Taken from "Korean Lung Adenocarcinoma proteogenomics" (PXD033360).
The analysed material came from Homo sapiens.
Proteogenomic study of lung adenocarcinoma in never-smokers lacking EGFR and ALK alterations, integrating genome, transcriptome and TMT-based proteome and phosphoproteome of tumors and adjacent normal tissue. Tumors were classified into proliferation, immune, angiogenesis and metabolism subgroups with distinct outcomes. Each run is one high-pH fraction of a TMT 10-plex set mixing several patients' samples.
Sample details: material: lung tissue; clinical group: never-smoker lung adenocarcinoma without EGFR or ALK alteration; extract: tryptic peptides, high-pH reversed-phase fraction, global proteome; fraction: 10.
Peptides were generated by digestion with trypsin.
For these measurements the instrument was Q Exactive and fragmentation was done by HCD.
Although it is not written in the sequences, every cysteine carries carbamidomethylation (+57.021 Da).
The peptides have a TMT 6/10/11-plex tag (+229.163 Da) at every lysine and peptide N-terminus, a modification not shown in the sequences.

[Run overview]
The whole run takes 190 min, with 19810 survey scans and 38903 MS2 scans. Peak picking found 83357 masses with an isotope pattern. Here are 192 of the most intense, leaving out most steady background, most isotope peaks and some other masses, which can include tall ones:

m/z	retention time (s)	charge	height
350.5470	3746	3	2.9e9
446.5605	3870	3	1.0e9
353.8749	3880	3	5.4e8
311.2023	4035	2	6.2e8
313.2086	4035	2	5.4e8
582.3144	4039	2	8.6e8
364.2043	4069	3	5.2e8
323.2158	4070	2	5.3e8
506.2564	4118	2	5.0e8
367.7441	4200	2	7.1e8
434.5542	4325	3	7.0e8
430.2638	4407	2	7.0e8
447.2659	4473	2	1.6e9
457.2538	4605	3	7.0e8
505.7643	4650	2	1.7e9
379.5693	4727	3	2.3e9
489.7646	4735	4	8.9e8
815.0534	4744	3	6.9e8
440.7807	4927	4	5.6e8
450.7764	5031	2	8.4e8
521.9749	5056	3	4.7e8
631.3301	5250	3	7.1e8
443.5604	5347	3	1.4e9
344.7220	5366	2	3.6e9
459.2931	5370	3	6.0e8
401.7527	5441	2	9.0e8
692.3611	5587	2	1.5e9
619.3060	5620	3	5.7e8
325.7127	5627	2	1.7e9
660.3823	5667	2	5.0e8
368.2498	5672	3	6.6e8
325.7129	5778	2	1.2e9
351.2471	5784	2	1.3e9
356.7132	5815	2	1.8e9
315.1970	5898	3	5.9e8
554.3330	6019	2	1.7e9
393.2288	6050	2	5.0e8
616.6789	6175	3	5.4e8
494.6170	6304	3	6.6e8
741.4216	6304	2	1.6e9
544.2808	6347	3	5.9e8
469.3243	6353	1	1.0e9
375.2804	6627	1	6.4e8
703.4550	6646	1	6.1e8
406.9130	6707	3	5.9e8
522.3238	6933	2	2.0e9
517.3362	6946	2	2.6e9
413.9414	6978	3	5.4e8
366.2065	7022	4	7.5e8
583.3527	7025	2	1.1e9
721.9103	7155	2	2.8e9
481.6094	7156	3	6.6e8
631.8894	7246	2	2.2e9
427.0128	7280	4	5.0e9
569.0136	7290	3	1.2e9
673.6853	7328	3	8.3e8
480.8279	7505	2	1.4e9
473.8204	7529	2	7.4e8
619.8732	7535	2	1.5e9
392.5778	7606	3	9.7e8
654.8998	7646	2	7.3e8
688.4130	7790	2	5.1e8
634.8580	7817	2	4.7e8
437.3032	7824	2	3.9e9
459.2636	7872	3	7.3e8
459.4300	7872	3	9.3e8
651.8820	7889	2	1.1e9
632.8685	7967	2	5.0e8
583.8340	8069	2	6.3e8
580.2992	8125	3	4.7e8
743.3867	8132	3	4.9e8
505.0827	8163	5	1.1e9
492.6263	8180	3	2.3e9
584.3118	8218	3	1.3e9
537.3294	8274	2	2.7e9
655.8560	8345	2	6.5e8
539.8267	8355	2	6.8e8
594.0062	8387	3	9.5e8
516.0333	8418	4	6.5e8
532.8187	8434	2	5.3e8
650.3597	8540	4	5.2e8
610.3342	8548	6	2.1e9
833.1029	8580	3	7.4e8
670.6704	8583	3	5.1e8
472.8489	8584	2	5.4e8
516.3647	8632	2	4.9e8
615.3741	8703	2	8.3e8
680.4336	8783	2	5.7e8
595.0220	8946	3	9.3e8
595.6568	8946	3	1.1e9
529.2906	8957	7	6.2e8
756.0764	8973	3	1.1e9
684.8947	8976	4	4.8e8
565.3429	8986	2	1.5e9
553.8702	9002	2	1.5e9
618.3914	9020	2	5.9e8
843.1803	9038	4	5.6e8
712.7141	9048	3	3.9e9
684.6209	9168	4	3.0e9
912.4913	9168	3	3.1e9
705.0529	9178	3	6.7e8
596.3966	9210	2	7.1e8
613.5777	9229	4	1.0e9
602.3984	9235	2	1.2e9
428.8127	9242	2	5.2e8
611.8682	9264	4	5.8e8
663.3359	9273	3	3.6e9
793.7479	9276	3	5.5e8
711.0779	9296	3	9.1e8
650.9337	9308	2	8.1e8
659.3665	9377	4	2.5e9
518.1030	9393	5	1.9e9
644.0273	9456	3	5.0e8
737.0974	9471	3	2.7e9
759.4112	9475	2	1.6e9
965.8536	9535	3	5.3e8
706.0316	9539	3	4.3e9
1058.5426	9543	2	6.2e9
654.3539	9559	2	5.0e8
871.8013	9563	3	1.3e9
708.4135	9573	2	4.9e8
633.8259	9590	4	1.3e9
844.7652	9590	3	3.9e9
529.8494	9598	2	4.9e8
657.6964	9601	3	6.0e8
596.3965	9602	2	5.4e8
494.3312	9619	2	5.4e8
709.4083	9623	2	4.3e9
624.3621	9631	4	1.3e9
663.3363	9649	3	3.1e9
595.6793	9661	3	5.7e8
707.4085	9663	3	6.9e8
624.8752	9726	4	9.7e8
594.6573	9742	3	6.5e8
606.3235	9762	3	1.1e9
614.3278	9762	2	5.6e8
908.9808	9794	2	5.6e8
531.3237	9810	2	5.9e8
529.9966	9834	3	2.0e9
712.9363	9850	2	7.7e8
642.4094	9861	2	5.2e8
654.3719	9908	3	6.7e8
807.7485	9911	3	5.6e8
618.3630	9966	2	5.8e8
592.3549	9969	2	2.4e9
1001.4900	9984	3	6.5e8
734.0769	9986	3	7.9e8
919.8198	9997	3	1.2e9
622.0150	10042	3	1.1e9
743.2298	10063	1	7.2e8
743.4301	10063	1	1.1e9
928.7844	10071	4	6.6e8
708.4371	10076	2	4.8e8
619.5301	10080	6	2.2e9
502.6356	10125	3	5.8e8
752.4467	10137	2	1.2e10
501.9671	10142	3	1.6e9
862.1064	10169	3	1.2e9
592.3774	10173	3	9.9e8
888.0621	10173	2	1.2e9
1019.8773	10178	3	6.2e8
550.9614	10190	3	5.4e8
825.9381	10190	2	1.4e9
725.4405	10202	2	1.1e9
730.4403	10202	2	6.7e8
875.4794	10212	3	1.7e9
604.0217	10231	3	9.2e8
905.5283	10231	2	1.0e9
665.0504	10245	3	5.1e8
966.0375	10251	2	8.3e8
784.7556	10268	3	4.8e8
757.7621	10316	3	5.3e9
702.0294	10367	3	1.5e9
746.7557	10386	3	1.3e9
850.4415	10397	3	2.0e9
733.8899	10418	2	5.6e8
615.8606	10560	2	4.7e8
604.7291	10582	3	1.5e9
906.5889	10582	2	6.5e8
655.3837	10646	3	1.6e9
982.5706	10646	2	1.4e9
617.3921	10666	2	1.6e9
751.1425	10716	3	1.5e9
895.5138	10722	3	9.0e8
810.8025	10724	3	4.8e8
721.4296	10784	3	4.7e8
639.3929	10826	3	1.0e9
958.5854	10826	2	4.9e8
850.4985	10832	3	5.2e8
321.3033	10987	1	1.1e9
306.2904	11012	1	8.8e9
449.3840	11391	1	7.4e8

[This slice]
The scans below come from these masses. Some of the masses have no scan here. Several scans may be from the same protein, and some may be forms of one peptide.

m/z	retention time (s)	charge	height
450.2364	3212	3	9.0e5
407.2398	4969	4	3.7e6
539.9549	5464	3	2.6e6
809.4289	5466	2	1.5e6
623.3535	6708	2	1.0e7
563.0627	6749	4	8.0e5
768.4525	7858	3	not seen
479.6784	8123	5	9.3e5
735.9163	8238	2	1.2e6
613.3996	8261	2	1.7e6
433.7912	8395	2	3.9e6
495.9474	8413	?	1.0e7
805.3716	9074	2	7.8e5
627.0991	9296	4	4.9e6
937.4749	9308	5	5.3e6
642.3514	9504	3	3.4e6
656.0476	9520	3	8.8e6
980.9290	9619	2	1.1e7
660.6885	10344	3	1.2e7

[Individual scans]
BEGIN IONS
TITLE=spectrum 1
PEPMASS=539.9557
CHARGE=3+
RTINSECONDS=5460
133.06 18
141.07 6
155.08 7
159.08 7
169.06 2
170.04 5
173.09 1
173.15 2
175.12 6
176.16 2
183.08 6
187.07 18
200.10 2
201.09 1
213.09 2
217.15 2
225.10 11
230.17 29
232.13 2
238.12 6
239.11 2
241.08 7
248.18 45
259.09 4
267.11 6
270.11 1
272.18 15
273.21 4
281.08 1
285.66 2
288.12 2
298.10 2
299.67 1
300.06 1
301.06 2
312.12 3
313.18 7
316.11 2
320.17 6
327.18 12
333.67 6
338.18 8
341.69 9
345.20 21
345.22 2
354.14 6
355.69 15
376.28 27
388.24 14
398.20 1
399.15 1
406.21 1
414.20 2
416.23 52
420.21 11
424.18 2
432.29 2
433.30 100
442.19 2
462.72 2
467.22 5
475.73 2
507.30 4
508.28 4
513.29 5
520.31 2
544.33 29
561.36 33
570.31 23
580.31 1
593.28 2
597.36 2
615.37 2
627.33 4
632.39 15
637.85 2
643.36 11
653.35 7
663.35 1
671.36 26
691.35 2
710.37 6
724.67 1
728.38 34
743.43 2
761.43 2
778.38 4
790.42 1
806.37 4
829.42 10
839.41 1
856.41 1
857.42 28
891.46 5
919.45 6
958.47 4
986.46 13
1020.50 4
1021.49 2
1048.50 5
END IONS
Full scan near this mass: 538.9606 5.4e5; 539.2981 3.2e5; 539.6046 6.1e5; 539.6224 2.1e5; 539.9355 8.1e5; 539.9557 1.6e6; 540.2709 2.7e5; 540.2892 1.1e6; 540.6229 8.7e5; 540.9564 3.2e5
Top candidate: DAPGTGEEAQGK (confidence 99%)
Peak assignments:
141.07,int GT-H2O
155.08,int PG
159.08,int GT
169.06,int GE-H2O
173.09,int EA-CO
183.08,int EA-H2O
187.07,int GE
200.10,int AQ
201.09,int EA
217.15,y2²⁺
230.17,whole tag
241.08,int EE-H2O
259.09,int EE
270.11,int TGE-H2O
288.12,int TGE
298.10,int GEE-H2O
316.11,int GEE
345.20,b1
376.28,y1
388.24,a2
416.23,b2
433.30,y2
442.19,int PGTGE
513.29,b3
544.33,y3-NH3
561.36,y3
570.31,b4
615.37,y4-NH3
632.39,y4
643.36,a5
653.35,b5-H2O
671.36,b5
710.37,b6-H2O
728.38,b6
743.43,y5-H2O
761.43,y5
829.42,a7
839.41,b7-H2O
857.42,b7
958.47,a8
986.46,b8

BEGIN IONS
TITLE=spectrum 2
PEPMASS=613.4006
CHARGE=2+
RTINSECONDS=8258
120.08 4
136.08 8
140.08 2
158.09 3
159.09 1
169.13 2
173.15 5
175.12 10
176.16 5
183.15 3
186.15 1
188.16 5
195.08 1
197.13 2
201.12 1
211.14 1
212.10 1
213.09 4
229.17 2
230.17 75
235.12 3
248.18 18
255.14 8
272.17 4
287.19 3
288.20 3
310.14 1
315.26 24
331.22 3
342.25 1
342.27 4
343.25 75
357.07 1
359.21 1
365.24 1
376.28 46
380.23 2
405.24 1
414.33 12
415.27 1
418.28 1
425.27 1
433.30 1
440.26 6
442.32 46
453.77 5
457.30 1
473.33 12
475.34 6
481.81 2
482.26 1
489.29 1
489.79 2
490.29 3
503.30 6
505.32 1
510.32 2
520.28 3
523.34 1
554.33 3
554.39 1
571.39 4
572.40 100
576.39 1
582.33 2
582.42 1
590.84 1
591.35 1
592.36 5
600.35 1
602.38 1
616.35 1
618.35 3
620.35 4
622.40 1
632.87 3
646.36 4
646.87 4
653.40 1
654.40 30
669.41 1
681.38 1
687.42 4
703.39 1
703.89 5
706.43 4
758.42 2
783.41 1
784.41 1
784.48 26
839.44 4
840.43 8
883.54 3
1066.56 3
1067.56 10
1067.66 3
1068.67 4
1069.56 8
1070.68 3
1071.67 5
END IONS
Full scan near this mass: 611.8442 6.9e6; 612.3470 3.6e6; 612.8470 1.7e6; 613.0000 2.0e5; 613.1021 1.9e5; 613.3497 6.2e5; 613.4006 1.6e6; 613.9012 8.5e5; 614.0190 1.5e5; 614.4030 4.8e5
Top candidate: LVPDPVK (confidence 99%)
Peak assignments:
169.13,int VP-CO
197.13,int VP
213.09,int PD
230.17,whole tag
310.14,int PDP
315.26,a1
343.25,b1
376.28,y1
414.33,a2
442.32,b2
475.34,y2
554.39,y3-H2O
572.40,y3
654.40,b4
669.41,y4-H2O
687.42,y4
784.48,y5
883.54,y6

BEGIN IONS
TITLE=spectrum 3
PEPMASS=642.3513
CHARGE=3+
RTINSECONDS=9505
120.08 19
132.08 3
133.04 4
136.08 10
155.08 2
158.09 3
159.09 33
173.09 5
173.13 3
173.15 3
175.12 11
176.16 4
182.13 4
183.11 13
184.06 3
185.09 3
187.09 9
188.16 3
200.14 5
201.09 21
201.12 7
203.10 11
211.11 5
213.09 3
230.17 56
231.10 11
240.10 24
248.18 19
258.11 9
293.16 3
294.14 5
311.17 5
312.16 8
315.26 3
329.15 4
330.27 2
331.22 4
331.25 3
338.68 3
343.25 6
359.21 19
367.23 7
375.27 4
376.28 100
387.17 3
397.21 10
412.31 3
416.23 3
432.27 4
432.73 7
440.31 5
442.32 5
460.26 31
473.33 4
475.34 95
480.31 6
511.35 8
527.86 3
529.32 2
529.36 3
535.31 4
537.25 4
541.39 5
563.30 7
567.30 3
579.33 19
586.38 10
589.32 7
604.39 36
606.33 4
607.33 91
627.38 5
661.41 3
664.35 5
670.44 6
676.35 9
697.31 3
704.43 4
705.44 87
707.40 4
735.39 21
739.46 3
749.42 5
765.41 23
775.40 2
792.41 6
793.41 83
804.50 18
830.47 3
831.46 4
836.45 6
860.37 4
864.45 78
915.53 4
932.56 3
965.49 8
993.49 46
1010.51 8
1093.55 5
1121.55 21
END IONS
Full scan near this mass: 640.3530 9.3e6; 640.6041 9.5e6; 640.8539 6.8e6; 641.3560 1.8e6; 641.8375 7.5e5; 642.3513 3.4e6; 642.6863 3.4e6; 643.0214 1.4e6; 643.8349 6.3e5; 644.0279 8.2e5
Top candidate: ETFWAEQVTEVK (confidence 99%)
Peak assignments:
120.08,imm. F
159.09,imm. W
173.09,int AE-CO
173.13,int VT-CO
183.11,int VT-H2O
201.09,int AE
201.12,int VT
203.10,int TE-CO
213.09,int TE-H2O
230.17,whole tag
231.10,int TE
240.10,int EQ-H2O
258.11,int EQ
329.15,int AEQ
331.22,a1
359.21,b1
376.28,y1
387.17,int WAE
432.27,a2
460.26,b2
475.34,y2
579.33,a3
586.38,y3-H2O
589.32,b3-H2O
604.39,y3
607.33,b3
705.44,y4
765.41,a4
775.40,b4-H2O
793.41,b4
804.50,y5
836.45,a5
864.45,b5
915.53,y6-NH3
932.56,y6
965.49,a6
993.49,b6
1093.55,a7
1121.55,b7

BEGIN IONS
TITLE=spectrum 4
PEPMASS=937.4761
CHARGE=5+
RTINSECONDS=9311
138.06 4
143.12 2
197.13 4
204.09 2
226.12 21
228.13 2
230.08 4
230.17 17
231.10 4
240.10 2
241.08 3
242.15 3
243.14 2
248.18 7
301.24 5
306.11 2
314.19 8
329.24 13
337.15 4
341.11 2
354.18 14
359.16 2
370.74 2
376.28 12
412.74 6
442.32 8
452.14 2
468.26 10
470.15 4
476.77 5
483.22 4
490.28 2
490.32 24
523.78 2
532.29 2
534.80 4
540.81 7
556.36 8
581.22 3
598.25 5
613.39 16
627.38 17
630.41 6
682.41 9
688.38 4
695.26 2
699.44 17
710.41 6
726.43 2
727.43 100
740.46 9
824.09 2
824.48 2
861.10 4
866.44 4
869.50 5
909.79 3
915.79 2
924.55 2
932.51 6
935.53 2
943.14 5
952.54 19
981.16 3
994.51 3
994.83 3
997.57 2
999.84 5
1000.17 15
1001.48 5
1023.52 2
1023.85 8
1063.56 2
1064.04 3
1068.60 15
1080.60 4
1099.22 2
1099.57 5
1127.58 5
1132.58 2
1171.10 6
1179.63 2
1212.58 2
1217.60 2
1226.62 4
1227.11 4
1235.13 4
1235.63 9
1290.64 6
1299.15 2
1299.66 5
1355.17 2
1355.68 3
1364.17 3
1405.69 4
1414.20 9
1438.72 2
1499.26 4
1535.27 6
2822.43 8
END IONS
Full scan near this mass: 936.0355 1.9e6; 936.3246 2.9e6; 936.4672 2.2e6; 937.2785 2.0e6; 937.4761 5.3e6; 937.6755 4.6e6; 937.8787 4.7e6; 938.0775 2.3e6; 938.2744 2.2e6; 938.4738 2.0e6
Top candidate: VLNGNPQQEDGGLAGITEQQSGAFDRWEM[+15.9949]IQAQELHNK (confidence 90%)
Peak assignments:
226.12,int PQ
228.13,int LN
230.08,int DGG
230.17,whole tag
231.10,int TE
242.15,int IQ
301.24,a1
314.19,y3²⁺
329.24,b1
354.18,int PQQ
359.16,int TEQ
370.74,y4²⁺
376.28,y1
442.32,b2
483.22,int PQQE
490.28,y6-H2O²⁺
490.32,y2
534.80,y7²⁺
556.36,b3
598.25,int PQQED
613.39,b4
627.38,y3
699.44,a5
710.41,b5-NH3
727.43,b5
740.46,y4
824.48,b6
869.50,y5
924.55,a7
952.54,b7
997.57,y6
1068.60,y7
1080.60,b8
1179.63,y8-NH3
1438.72,b12

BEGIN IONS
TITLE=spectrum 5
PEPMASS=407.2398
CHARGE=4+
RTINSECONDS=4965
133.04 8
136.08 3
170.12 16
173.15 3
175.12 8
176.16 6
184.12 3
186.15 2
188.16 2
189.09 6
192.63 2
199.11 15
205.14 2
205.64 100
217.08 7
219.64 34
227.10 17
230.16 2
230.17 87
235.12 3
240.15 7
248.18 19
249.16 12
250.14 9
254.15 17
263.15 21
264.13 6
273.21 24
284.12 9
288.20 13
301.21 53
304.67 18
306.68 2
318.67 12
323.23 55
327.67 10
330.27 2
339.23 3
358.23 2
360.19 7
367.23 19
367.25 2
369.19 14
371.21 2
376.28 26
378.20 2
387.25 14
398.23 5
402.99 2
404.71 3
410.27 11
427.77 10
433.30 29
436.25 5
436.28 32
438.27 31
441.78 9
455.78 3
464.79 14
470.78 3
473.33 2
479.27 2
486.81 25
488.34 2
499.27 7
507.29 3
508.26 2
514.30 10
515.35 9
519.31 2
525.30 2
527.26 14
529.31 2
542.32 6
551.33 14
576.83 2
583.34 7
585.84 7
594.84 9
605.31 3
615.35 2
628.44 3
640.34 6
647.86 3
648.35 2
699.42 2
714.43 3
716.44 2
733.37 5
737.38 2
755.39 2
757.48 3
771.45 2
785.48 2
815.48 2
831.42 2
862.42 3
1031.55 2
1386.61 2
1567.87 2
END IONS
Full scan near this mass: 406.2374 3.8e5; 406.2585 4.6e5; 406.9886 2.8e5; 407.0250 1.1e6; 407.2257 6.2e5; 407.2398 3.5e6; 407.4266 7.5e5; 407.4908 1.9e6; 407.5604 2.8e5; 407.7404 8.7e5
Top candidate: AHSETPEIRK (confidence 99%)
Peak assignments:
189.09,int SE-CO
199.11,int TP
217.08,int SE
219.64,b2²⁺
227.10,int PE
230.17,whole tag
254.15,b3-H2O²⁺
263.15,b3²⁺
273.21,a1
301.21,b1
318.67,b4-H2O²⁺
323.23,y3²⁺
327.67,b4²⁺
369.19,b5-H2O²⁺
376.28,y1
378.20,b5²⁺
410.27,a2
427.77,y5-NH3²⁺
436.28,y5²⁺
438.27,b2
486.81,y6²⁺
507.29,b3-H2O
515.35,y2-NH3
525.30,b3
542.32,y7-H2O²⁺
551.33,y7²⁺
585.84,y8-H2O²⁺
594.84,y8²⁺
628.44,y3-NH3
737.38,b5-H2O
755.39,b5
757.48,y4-NH3

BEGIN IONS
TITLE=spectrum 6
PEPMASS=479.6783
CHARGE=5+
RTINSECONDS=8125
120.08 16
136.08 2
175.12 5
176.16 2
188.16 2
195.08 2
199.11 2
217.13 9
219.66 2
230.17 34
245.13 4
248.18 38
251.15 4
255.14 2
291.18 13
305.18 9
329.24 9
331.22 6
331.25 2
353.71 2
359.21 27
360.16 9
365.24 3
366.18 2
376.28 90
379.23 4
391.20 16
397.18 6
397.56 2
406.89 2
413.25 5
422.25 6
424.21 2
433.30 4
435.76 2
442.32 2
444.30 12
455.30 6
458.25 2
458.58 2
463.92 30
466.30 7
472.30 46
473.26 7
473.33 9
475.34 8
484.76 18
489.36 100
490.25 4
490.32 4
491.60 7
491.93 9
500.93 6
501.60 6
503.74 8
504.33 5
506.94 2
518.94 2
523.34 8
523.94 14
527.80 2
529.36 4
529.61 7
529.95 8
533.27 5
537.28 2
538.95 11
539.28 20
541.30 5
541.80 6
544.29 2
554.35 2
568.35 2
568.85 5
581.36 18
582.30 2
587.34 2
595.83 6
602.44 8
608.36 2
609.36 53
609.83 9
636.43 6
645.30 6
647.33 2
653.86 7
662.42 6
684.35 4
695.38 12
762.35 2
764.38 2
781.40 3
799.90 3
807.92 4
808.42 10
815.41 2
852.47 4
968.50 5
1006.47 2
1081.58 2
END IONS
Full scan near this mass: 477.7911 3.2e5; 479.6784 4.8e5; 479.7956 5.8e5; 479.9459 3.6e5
Top candidate: ELHPFDLHAM[+15.9949]QNIILK at M+1 (confidence 85%)
Peak assignments:
120.08,imm. F
217.13,int PF-CO
230.17,whole tag
245.13,int PF
251.15,int LH
305.18,b3²⁺
331.22,a1
353.71,b4²⁺
359.21,b1
360.16,int PFD
366.18,int DLH
376.28,y1
406.89,b8³⁺
444.30,a2
472.30,b2
484.76,b6²⁺
489.36,y2
541.30,b7²⁺
541.80,b7²⁺ M+1
581.36,a3
602.44,y3
609.36,b3
609.83,b8²⁺
968.50,b6
1081.58,b7

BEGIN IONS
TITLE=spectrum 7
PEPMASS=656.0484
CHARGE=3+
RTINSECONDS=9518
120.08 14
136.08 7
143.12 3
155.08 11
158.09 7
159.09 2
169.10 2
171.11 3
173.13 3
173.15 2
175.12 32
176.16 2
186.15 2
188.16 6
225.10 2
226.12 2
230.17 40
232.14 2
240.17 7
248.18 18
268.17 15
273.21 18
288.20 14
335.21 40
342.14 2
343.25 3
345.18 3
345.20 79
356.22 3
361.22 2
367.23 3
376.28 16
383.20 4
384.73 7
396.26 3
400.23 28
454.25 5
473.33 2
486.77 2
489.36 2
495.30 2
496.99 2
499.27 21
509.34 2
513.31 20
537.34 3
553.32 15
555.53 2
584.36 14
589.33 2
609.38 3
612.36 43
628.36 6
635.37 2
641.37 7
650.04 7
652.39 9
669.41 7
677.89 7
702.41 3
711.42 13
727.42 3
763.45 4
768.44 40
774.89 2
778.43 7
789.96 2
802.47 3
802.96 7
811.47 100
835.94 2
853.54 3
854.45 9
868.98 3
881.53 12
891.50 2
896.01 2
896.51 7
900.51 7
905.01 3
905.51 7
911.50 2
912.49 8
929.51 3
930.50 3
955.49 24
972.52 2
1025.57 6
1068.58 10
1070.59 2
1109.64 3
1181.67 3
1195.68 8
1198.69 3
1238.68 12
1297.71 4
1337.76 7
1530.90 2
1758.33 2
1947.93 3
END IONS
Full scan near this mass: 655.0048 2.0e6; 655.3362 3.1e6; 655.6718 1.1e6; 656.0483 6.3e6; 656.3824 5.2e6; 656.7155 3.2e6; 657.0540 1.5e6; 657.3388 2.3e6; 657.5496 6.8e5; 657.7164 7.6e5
Top candidate: DPGIVGLLTSDRLPAGR (confidence 99%)
Peak assignments:
143.12,int GI-CO
155.08,int PG
158.09,y1-NH3
169.10,int PA
171.11,int GI
175.12,y1
226.12,int PAG
230.17,whole tag
232.14,y2
268.17,int PGI
335.21,y6²⁺
345.20,b1
367.23,int PGIV
383.20,y4-NH3
400.23,y4
486.77,y9²⁺
499.27,b3
513.31,y5
537.34,int PGIVGL
584.36,a4
612.36,b4
628.36,y12²⁺
650.04,parent-H2O³⁺
652.39,y6-NH3
669.41,y6
677.89,y13²⁺
711.42,b5
727.42,b12²⁺
768.44,b6
802.47,y16-H2O²⁺
802.96,y16-NH3²⁺
811.47,y16²⁺
853.54,a7
854.45,y8-NH3
881.53,b7
896.51,b16²⁺
955.49,y9-NH3
972.52,y9
1068.58,y10-NH3
1181.67,y11-NH3
1198.69,y11
1238.68,y12-NH3
1297.71,b11
1337.76,y13-NH3

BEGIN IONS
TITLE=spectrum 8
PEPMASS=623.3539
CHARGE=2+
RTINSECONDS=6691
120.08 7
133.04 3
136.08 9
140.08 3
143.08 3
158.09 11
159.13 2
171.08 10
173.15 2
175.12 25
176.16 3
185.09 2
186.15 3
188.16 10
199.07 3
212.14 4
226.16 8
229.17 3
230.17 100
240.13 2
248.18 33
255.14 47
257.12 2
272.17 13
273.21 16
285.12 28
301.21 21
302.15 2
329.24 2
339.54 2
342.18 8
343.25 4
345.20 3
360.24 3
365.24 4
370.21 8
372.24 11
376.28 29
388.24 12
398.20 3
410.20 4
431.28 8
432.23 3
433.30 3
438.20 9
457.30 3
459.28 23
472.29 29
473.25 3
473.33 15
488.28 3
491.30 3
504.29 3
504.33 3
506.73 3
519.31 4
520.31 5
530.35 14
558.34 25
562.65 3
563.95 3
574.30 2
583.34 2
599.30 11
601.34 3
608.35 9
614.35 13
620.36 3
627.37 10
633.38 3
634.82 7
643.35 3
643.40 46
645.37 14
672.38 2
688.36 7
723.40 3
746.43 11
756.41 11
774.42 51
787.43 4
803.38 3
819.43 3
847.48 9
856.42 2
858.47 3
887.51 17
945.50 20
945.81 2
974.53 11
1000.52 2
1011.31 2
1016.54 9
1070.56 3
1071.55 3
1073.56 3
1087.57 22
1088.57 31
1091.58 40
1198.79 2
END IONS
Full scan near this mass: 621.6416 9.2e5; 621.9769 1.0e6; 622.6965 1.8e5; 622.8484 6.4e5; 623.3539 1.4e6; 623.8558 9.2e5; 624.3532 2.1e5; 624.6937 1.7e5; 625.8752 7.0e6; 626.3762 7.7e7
Top candidate: ASAVSELSPR (confidence 99%)
Peak assignments:
158.09,y1-NH3
175.12,y1
230.17,whole tag
255.14,y2-NH3
272.17,y2
273.21,a1
301.21,b1
342.18,y3-NH3
360.24,a2
388.24,b2
431.28,a3
459.28,b3
472.29,y4
473.25,y9²⁺
530.35,a4
558.34,b4
614.35,parent-H2O²⁺
627.37,b5-H2O
645.37,b5
688.36,y6
746.43,a6
756.41,b6-H2O
774.42,b6
787.43,y7
858.47,y8
887.51,b7
945.50,y9
974.53,b8

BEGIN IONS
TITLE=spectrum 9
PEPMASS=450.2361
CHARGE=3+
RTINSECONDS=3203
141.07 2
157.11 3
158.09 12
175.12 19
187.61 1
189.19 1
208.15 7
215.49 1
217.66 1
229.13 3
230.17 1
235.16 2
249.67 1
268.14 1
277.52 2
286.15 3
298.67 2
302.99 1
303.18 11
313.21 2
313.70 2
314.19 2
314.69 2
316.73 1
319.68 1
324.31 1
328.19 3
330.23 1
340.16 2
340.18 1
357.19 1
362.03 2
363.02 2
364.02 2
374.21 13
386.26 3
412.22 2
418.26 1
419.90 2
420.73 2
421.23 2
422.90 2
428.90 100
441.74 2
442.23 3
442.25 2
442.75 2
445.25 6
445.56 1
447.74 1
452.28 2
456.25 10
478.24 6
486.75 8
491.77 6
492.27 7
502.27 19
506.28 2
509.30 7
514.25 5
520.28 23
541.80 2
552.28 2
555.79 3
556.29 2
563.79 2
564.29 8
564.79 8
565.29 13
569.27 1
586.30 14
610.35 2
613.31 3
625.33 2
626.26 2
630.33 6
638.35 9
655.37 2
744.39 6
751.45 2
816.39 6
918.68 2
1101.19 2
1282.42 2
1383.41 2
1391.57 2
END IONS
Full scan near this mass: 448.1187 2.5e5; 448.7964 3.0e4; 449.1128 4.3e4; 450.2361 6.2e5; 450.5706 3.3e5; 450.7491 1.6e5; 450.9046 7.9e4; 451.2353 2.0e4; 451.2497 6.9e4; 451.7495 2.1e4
Top candidate: M[+15.9949]RGEQGAAGAR (confidence 99%)
Peak assignments:
157.11,y1-H2O
158.09,y1-NH3
175.12,y1
187.61,y4²⁺
229.13,y2-NH3
230.17,whole tag
286.15,y3-NH3
303.18,y3
357.19,y4-NH3
374.21,y4
428.90,parent-CH4SO³⁺
445.25,y5
478.24,y10-NH3²⁺
486.75,y10²⁺
502.27,y6
552.28,b9²⁺
613.31,y7-NH3
630.33,y7
655.37,b4-CH4SO
816.39,y9

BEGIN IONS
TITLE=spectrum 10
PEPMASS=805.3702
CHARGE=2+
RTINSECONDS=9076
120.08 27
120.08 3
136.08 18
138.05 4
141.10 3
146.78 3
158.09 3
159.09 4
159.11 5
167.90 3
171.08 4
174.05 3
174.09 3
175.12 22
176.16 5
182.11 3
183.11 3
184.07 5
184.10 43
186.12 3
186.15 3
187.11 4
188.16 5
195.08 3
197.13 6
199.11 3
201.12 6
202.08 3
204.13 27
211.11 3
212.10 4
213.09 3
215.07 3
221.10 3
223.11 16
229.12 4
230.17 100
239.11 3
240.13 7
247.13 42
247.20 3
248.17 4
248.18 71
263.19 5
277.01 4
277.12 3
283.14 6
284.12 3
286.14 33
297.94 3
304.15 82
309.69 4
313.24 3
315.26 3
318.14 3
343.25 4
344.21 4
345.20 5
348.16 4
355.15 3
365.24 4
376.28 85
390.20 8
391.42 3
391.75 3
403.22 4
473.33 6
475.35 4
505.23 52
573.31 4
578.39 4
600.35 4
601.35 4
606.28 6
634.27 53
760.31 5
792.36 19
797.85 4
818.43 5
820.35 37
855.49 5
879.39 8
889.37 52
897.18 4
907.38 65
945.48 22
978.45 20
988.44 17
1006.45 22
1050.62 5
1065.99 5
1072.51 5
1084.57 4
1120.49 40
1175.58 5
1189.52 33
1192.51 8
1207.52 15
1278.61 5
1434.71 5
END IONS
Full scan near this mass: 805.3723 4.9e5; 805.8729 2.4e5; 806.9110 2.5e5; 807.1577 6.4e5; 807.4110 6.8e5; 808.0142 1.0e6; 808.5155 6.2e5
Top candidate: no peptide assigned

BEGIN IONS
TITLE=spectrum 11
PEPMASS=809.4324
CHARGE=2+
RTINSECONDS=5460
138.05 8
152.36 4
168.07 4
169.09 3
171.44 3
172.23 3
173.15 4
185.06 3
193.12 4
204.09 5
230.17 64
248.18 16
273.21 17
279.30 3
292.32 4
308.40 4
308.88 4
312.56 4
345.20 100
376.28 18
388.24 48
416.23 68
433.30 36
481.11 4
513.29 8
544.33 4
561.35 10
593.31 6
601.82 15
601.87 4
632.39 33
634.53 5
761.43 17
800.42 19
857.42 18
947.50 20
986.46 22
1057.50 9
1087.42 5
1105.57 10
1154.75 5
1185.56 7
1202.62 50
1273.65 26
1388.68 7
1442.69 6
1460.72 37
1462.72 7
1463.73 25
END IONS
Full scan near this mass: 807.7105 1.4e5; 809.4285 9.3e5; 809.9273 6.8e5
The same neutral mass as scan 1, at another charge and at about the same time. Shared peaks include that scan's b3, b7, b8, y1, y2, y3, y4 and y5.
Top candidate: DAPGTGEEAQGK (confidence 90%)
Peak assignments:
230.17,whole tag
345.20,b1
376.28,y1
388.24,a2
416.23,b2
433.30,y2
513.29,b3
544.33,y3-NH3
561.35,y3
601.82,y10²⁺
632.39,y4
761.43,y5
800.42,parent-H2O²⁺
857.42,b7
947.50,y7
986.46,b8
1057.50,b9
1105.57,y9
1185.56,b10
1202.62,y10
1273.65,y11

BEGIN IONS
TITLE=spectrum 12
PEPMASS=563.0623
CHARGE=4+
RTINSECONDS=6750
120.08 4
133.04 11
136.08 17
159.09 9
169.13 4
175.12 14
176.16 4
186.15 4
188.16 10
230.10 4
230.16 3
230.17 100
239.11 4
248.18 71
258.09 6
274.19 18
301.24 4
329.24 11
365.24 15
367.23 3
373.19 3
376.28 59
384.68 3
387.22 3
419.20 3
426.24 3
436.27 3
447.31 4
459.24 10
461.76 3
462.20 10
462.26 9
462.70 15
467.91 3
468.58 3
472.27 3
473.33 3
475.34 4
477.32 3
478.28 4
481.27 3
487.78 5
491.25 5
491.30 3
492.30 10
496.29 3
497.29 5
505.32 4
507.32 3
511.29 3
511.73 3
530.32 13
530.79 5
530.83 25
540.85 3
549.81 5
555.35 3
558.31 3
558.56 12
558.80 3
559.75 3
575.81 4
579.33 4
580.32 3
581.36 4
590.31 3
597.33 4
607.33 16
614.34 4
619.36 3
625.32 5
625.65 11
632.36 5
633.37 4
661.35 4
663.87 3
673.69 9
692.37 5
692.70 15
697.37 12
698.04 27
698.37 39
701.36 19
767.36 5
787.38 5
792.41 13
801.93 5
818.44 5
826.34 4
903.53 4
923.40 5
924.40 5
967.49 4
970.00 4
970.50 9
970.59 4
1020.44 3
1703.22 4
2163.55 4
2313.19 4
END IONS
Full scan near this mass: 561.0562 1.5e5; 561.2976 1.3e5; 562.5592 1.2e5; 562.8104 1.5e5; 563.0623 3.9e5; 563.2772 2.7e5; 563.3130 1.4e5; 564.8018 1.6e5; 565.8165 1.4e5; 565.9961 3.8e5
Top candidate: no peptide assigned

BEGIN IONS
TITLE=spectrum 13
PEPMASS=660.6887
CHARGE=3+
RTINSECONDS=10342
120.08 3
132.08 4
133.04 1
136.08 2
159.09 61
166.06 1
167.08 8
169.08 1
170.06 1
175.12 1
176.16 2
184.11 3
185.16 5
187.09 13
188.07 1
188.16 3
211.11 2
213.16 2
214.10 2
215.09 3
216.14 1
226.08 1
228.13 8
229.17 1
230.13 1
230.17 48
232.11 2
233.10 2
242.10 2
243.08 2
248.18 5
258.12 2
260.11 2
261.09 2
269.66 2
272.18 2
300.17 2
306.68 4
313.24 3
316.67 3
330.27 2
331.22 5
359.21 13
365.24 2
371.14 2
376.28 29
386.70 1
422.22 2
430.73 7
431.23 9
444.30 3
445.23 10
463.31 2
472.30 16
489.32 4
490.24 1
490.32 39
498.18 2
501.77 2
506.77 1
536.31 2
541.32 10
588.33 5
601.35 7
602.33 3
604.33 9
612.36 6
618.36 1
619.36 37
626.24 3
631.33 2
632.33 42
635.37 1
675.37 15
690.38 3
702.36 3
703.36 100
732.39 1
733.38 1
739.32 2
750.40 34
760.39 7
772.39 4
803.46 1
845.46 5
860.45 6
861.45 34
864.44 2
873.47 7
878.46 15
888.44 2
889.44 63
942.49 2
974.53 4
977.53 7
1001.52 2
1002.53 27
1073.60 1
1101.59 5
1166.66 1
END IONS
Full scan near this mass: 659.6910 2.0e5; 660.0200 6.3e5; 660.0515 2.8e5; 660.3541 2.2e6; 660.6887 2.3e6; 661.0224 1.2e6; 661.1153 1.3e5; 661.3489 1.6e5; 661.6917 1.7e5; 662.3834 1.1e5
Top candidate: ELCAWLVQMENK at M+1 (confidence 99%)
Peak assignments:
133.04,imm. C(cam)
159.09,imm. W
185.16,int LV-CO
213.16,int LV
228.13,int VQ
230.13,int AW-CO
230.17,whole tag
232.11,int QM-CO
233.10,int ME-CO
243.08,int ME-H2O
258.12,int AW
260.11,int QM
261.09,int ME
272.18,int WL-CO
300.17,int WL
331.22,a1
359.21,b1
376.28,y1
430.73,y5-H2O²⁺
431.23,y5-H2O²⁺ M+1
444.30,a2
472.30,b2
490.32,y2
601.35,y3-H2O
602.33,y3-NH3
604.33,a3
619.36,y3
632.33,b3
675.37,a4
703.36,b4
732.39,y4-H2O
733.38,y4-NH3
750.40,y4
860.45,y5-H2O
861.45,a5
878.46,y5
889.44,b5
974.53,a6
977.53,y6
1002.53,b6
1073.60,y7-NH3
1101.59,b7

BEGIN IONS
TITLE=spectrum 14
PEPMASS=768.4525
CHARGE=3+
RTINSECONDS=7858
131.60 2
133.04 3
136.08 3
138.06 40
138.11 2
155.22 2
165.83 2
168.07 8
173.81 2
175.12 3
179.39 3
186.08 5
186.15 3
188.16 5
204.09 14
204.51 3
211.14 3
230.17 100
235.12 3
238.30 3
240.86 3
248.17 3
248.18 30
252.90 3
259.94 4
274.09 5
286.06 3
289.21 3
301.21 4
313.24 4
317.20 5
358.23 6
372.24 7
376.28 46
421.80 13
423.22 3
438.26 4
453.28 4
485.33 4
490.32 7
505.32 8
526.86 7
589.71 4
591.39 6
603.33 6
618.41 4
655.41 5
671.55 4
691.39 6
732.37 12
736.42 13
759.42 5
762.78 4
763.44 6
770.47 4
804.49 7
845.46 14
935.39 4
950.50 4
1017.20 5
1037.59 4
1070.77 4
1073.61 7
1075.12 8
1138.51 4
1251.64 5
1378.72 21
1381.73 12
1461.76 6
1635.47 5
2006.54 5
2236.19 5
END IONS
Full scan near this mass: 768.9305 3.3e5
Top candidate: AAIKPLEQTECLNK at M+1 (confidence 99%)
Peak assignments:
133.04,imm. C(cam)
230.17,whole tag
301.21,b1
372.24,b2
376.28,y1
421.80,b4²⁺
485.33,b3
490.32,y2
526.86,b6²⁺
591.39,b7²⁺
655.41,b8²⁺
763.44,y4
770.47,b10²⁺

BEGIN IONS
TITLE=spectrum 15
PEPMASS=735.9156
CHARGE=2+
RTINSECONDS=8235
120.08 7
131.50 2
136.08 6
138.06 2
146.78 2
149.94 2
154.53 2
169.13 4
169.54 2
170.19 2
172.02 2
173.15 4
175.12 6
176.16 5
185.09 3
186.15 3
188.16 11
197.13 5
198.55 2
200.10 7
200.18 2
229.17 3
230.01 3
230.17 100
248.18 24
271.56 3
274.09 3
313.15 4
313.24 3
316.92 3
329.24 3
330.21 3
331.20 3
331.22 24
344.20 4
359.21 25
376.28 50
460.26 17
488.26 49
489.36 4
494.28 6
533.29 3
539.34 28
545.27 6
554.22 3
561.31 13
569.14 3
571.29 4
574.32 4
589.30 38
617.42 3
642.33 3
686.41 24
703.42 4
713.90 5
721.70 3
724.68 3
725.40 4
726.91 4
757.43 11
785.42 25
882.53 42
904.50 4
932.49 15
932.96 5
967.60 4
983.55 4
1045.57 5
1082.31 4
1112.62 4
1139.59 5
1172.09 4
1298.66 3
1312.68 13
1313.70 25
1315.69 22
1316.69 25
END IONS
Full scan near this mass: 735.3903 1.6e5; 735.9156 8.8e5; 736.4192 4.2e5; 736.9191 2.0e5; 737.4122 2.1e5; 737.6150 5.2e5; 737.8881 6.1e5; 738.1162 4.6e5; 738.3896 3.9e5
Top candidate: EETPVFYK (confidence 99%)
Peak assignments:
120.08,imm. F
136.08,imm. Y
169.13,int PV-CO
197.13,int PV
230.17,whole tag
331.22,a1
344.20,int PVF
359.21,b1
376.28,y1
460.26,a2
488.26,b2
539.34,y2
561.31,a3
571.29,b3-H2O
589.30,b3
686.41,y3
726.91,parent-H2O²⁺
757.43,a5
785.42,b5
882.53,y5
904.50,a6
932.49,b6
1112.62,y7

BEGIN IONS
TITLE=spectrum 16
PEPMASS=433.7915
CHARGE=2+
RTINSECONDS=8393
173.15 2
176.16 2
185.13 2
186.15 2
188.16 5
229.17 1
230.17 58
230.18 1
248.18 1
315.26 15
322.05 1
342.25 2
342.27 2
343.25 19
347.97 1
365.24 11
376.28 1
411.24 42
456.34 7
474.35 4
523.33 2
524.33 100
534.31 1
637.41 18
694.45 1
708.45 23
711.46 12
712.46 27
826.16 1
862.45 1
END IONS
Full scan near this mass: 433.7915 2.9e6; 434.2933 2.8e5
Top candidate: no peptide assigned

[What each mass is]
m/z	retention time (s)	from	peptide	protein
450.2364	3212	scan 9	M[+15.9949]RGEQGAAGAR	AMDHD2
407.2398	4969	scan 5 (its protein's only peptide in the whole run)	AHSETPEIRK	MINK1 (rests on one peptide)
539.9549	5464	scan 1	DAPGTGEEAQGK	SYNE2
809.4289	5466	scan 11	DAPGTGEEAQGK	SYNE2
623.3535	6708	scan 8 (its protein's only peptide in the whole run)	ASAVSELSPR	THRAP3 (rests on one peptide)
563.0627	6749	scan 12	unknown	-
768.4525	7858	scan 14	AAIKPLEQTECLNK at M+1	SYNE2
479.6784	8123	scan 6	ELHPFDLHAM[+15.9949]QNIILK at M+1	SYNE2
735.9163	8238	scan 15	EETPVFYK	PLXNC1
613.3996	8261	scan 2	LVPDPVK	PLXNC1
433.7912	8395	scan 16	unknown	-
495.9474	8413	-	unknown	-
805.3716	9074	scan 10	unknown	-
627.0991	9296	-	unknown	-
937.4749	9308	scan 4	VLNGNPQQEDGGLAGITEQQSGAFDRWEM[+15.9949]IQAQELHNK	SYNE2
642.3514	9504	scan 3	ETFWAEQVTEVK	SYNE2
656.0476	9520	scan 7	DPGIVGLLTSDRLPAGR	AMDHD2
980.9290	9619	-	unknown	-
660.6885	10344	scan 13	ELCAWLVQMENK at M+1	SYNE2

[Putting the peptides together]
- Scans 1, 3, 4, 6, 11, 13 and 14: 6 peptides of Nesprin-2 (SYNE2, Q8WXH0). These scans cover residues 287-298, 1288-1303, 2470-2483, 4809-4820, 5928-5939 and 6509-6546 of its 6885 residues.
- Scans 2 and 15: 2 peptides of Plexin-C1 (PLXNC1, O60486). These scans cover residues 421-435 of its 1568 residues.
- Scans 7 and 9: 2 peptides of N-acetylglucosamine-6-phosphate deacetylase (AMDHD2, Q9Y303). These scans cover residues 1-11 and 244-260 of its 409 residues.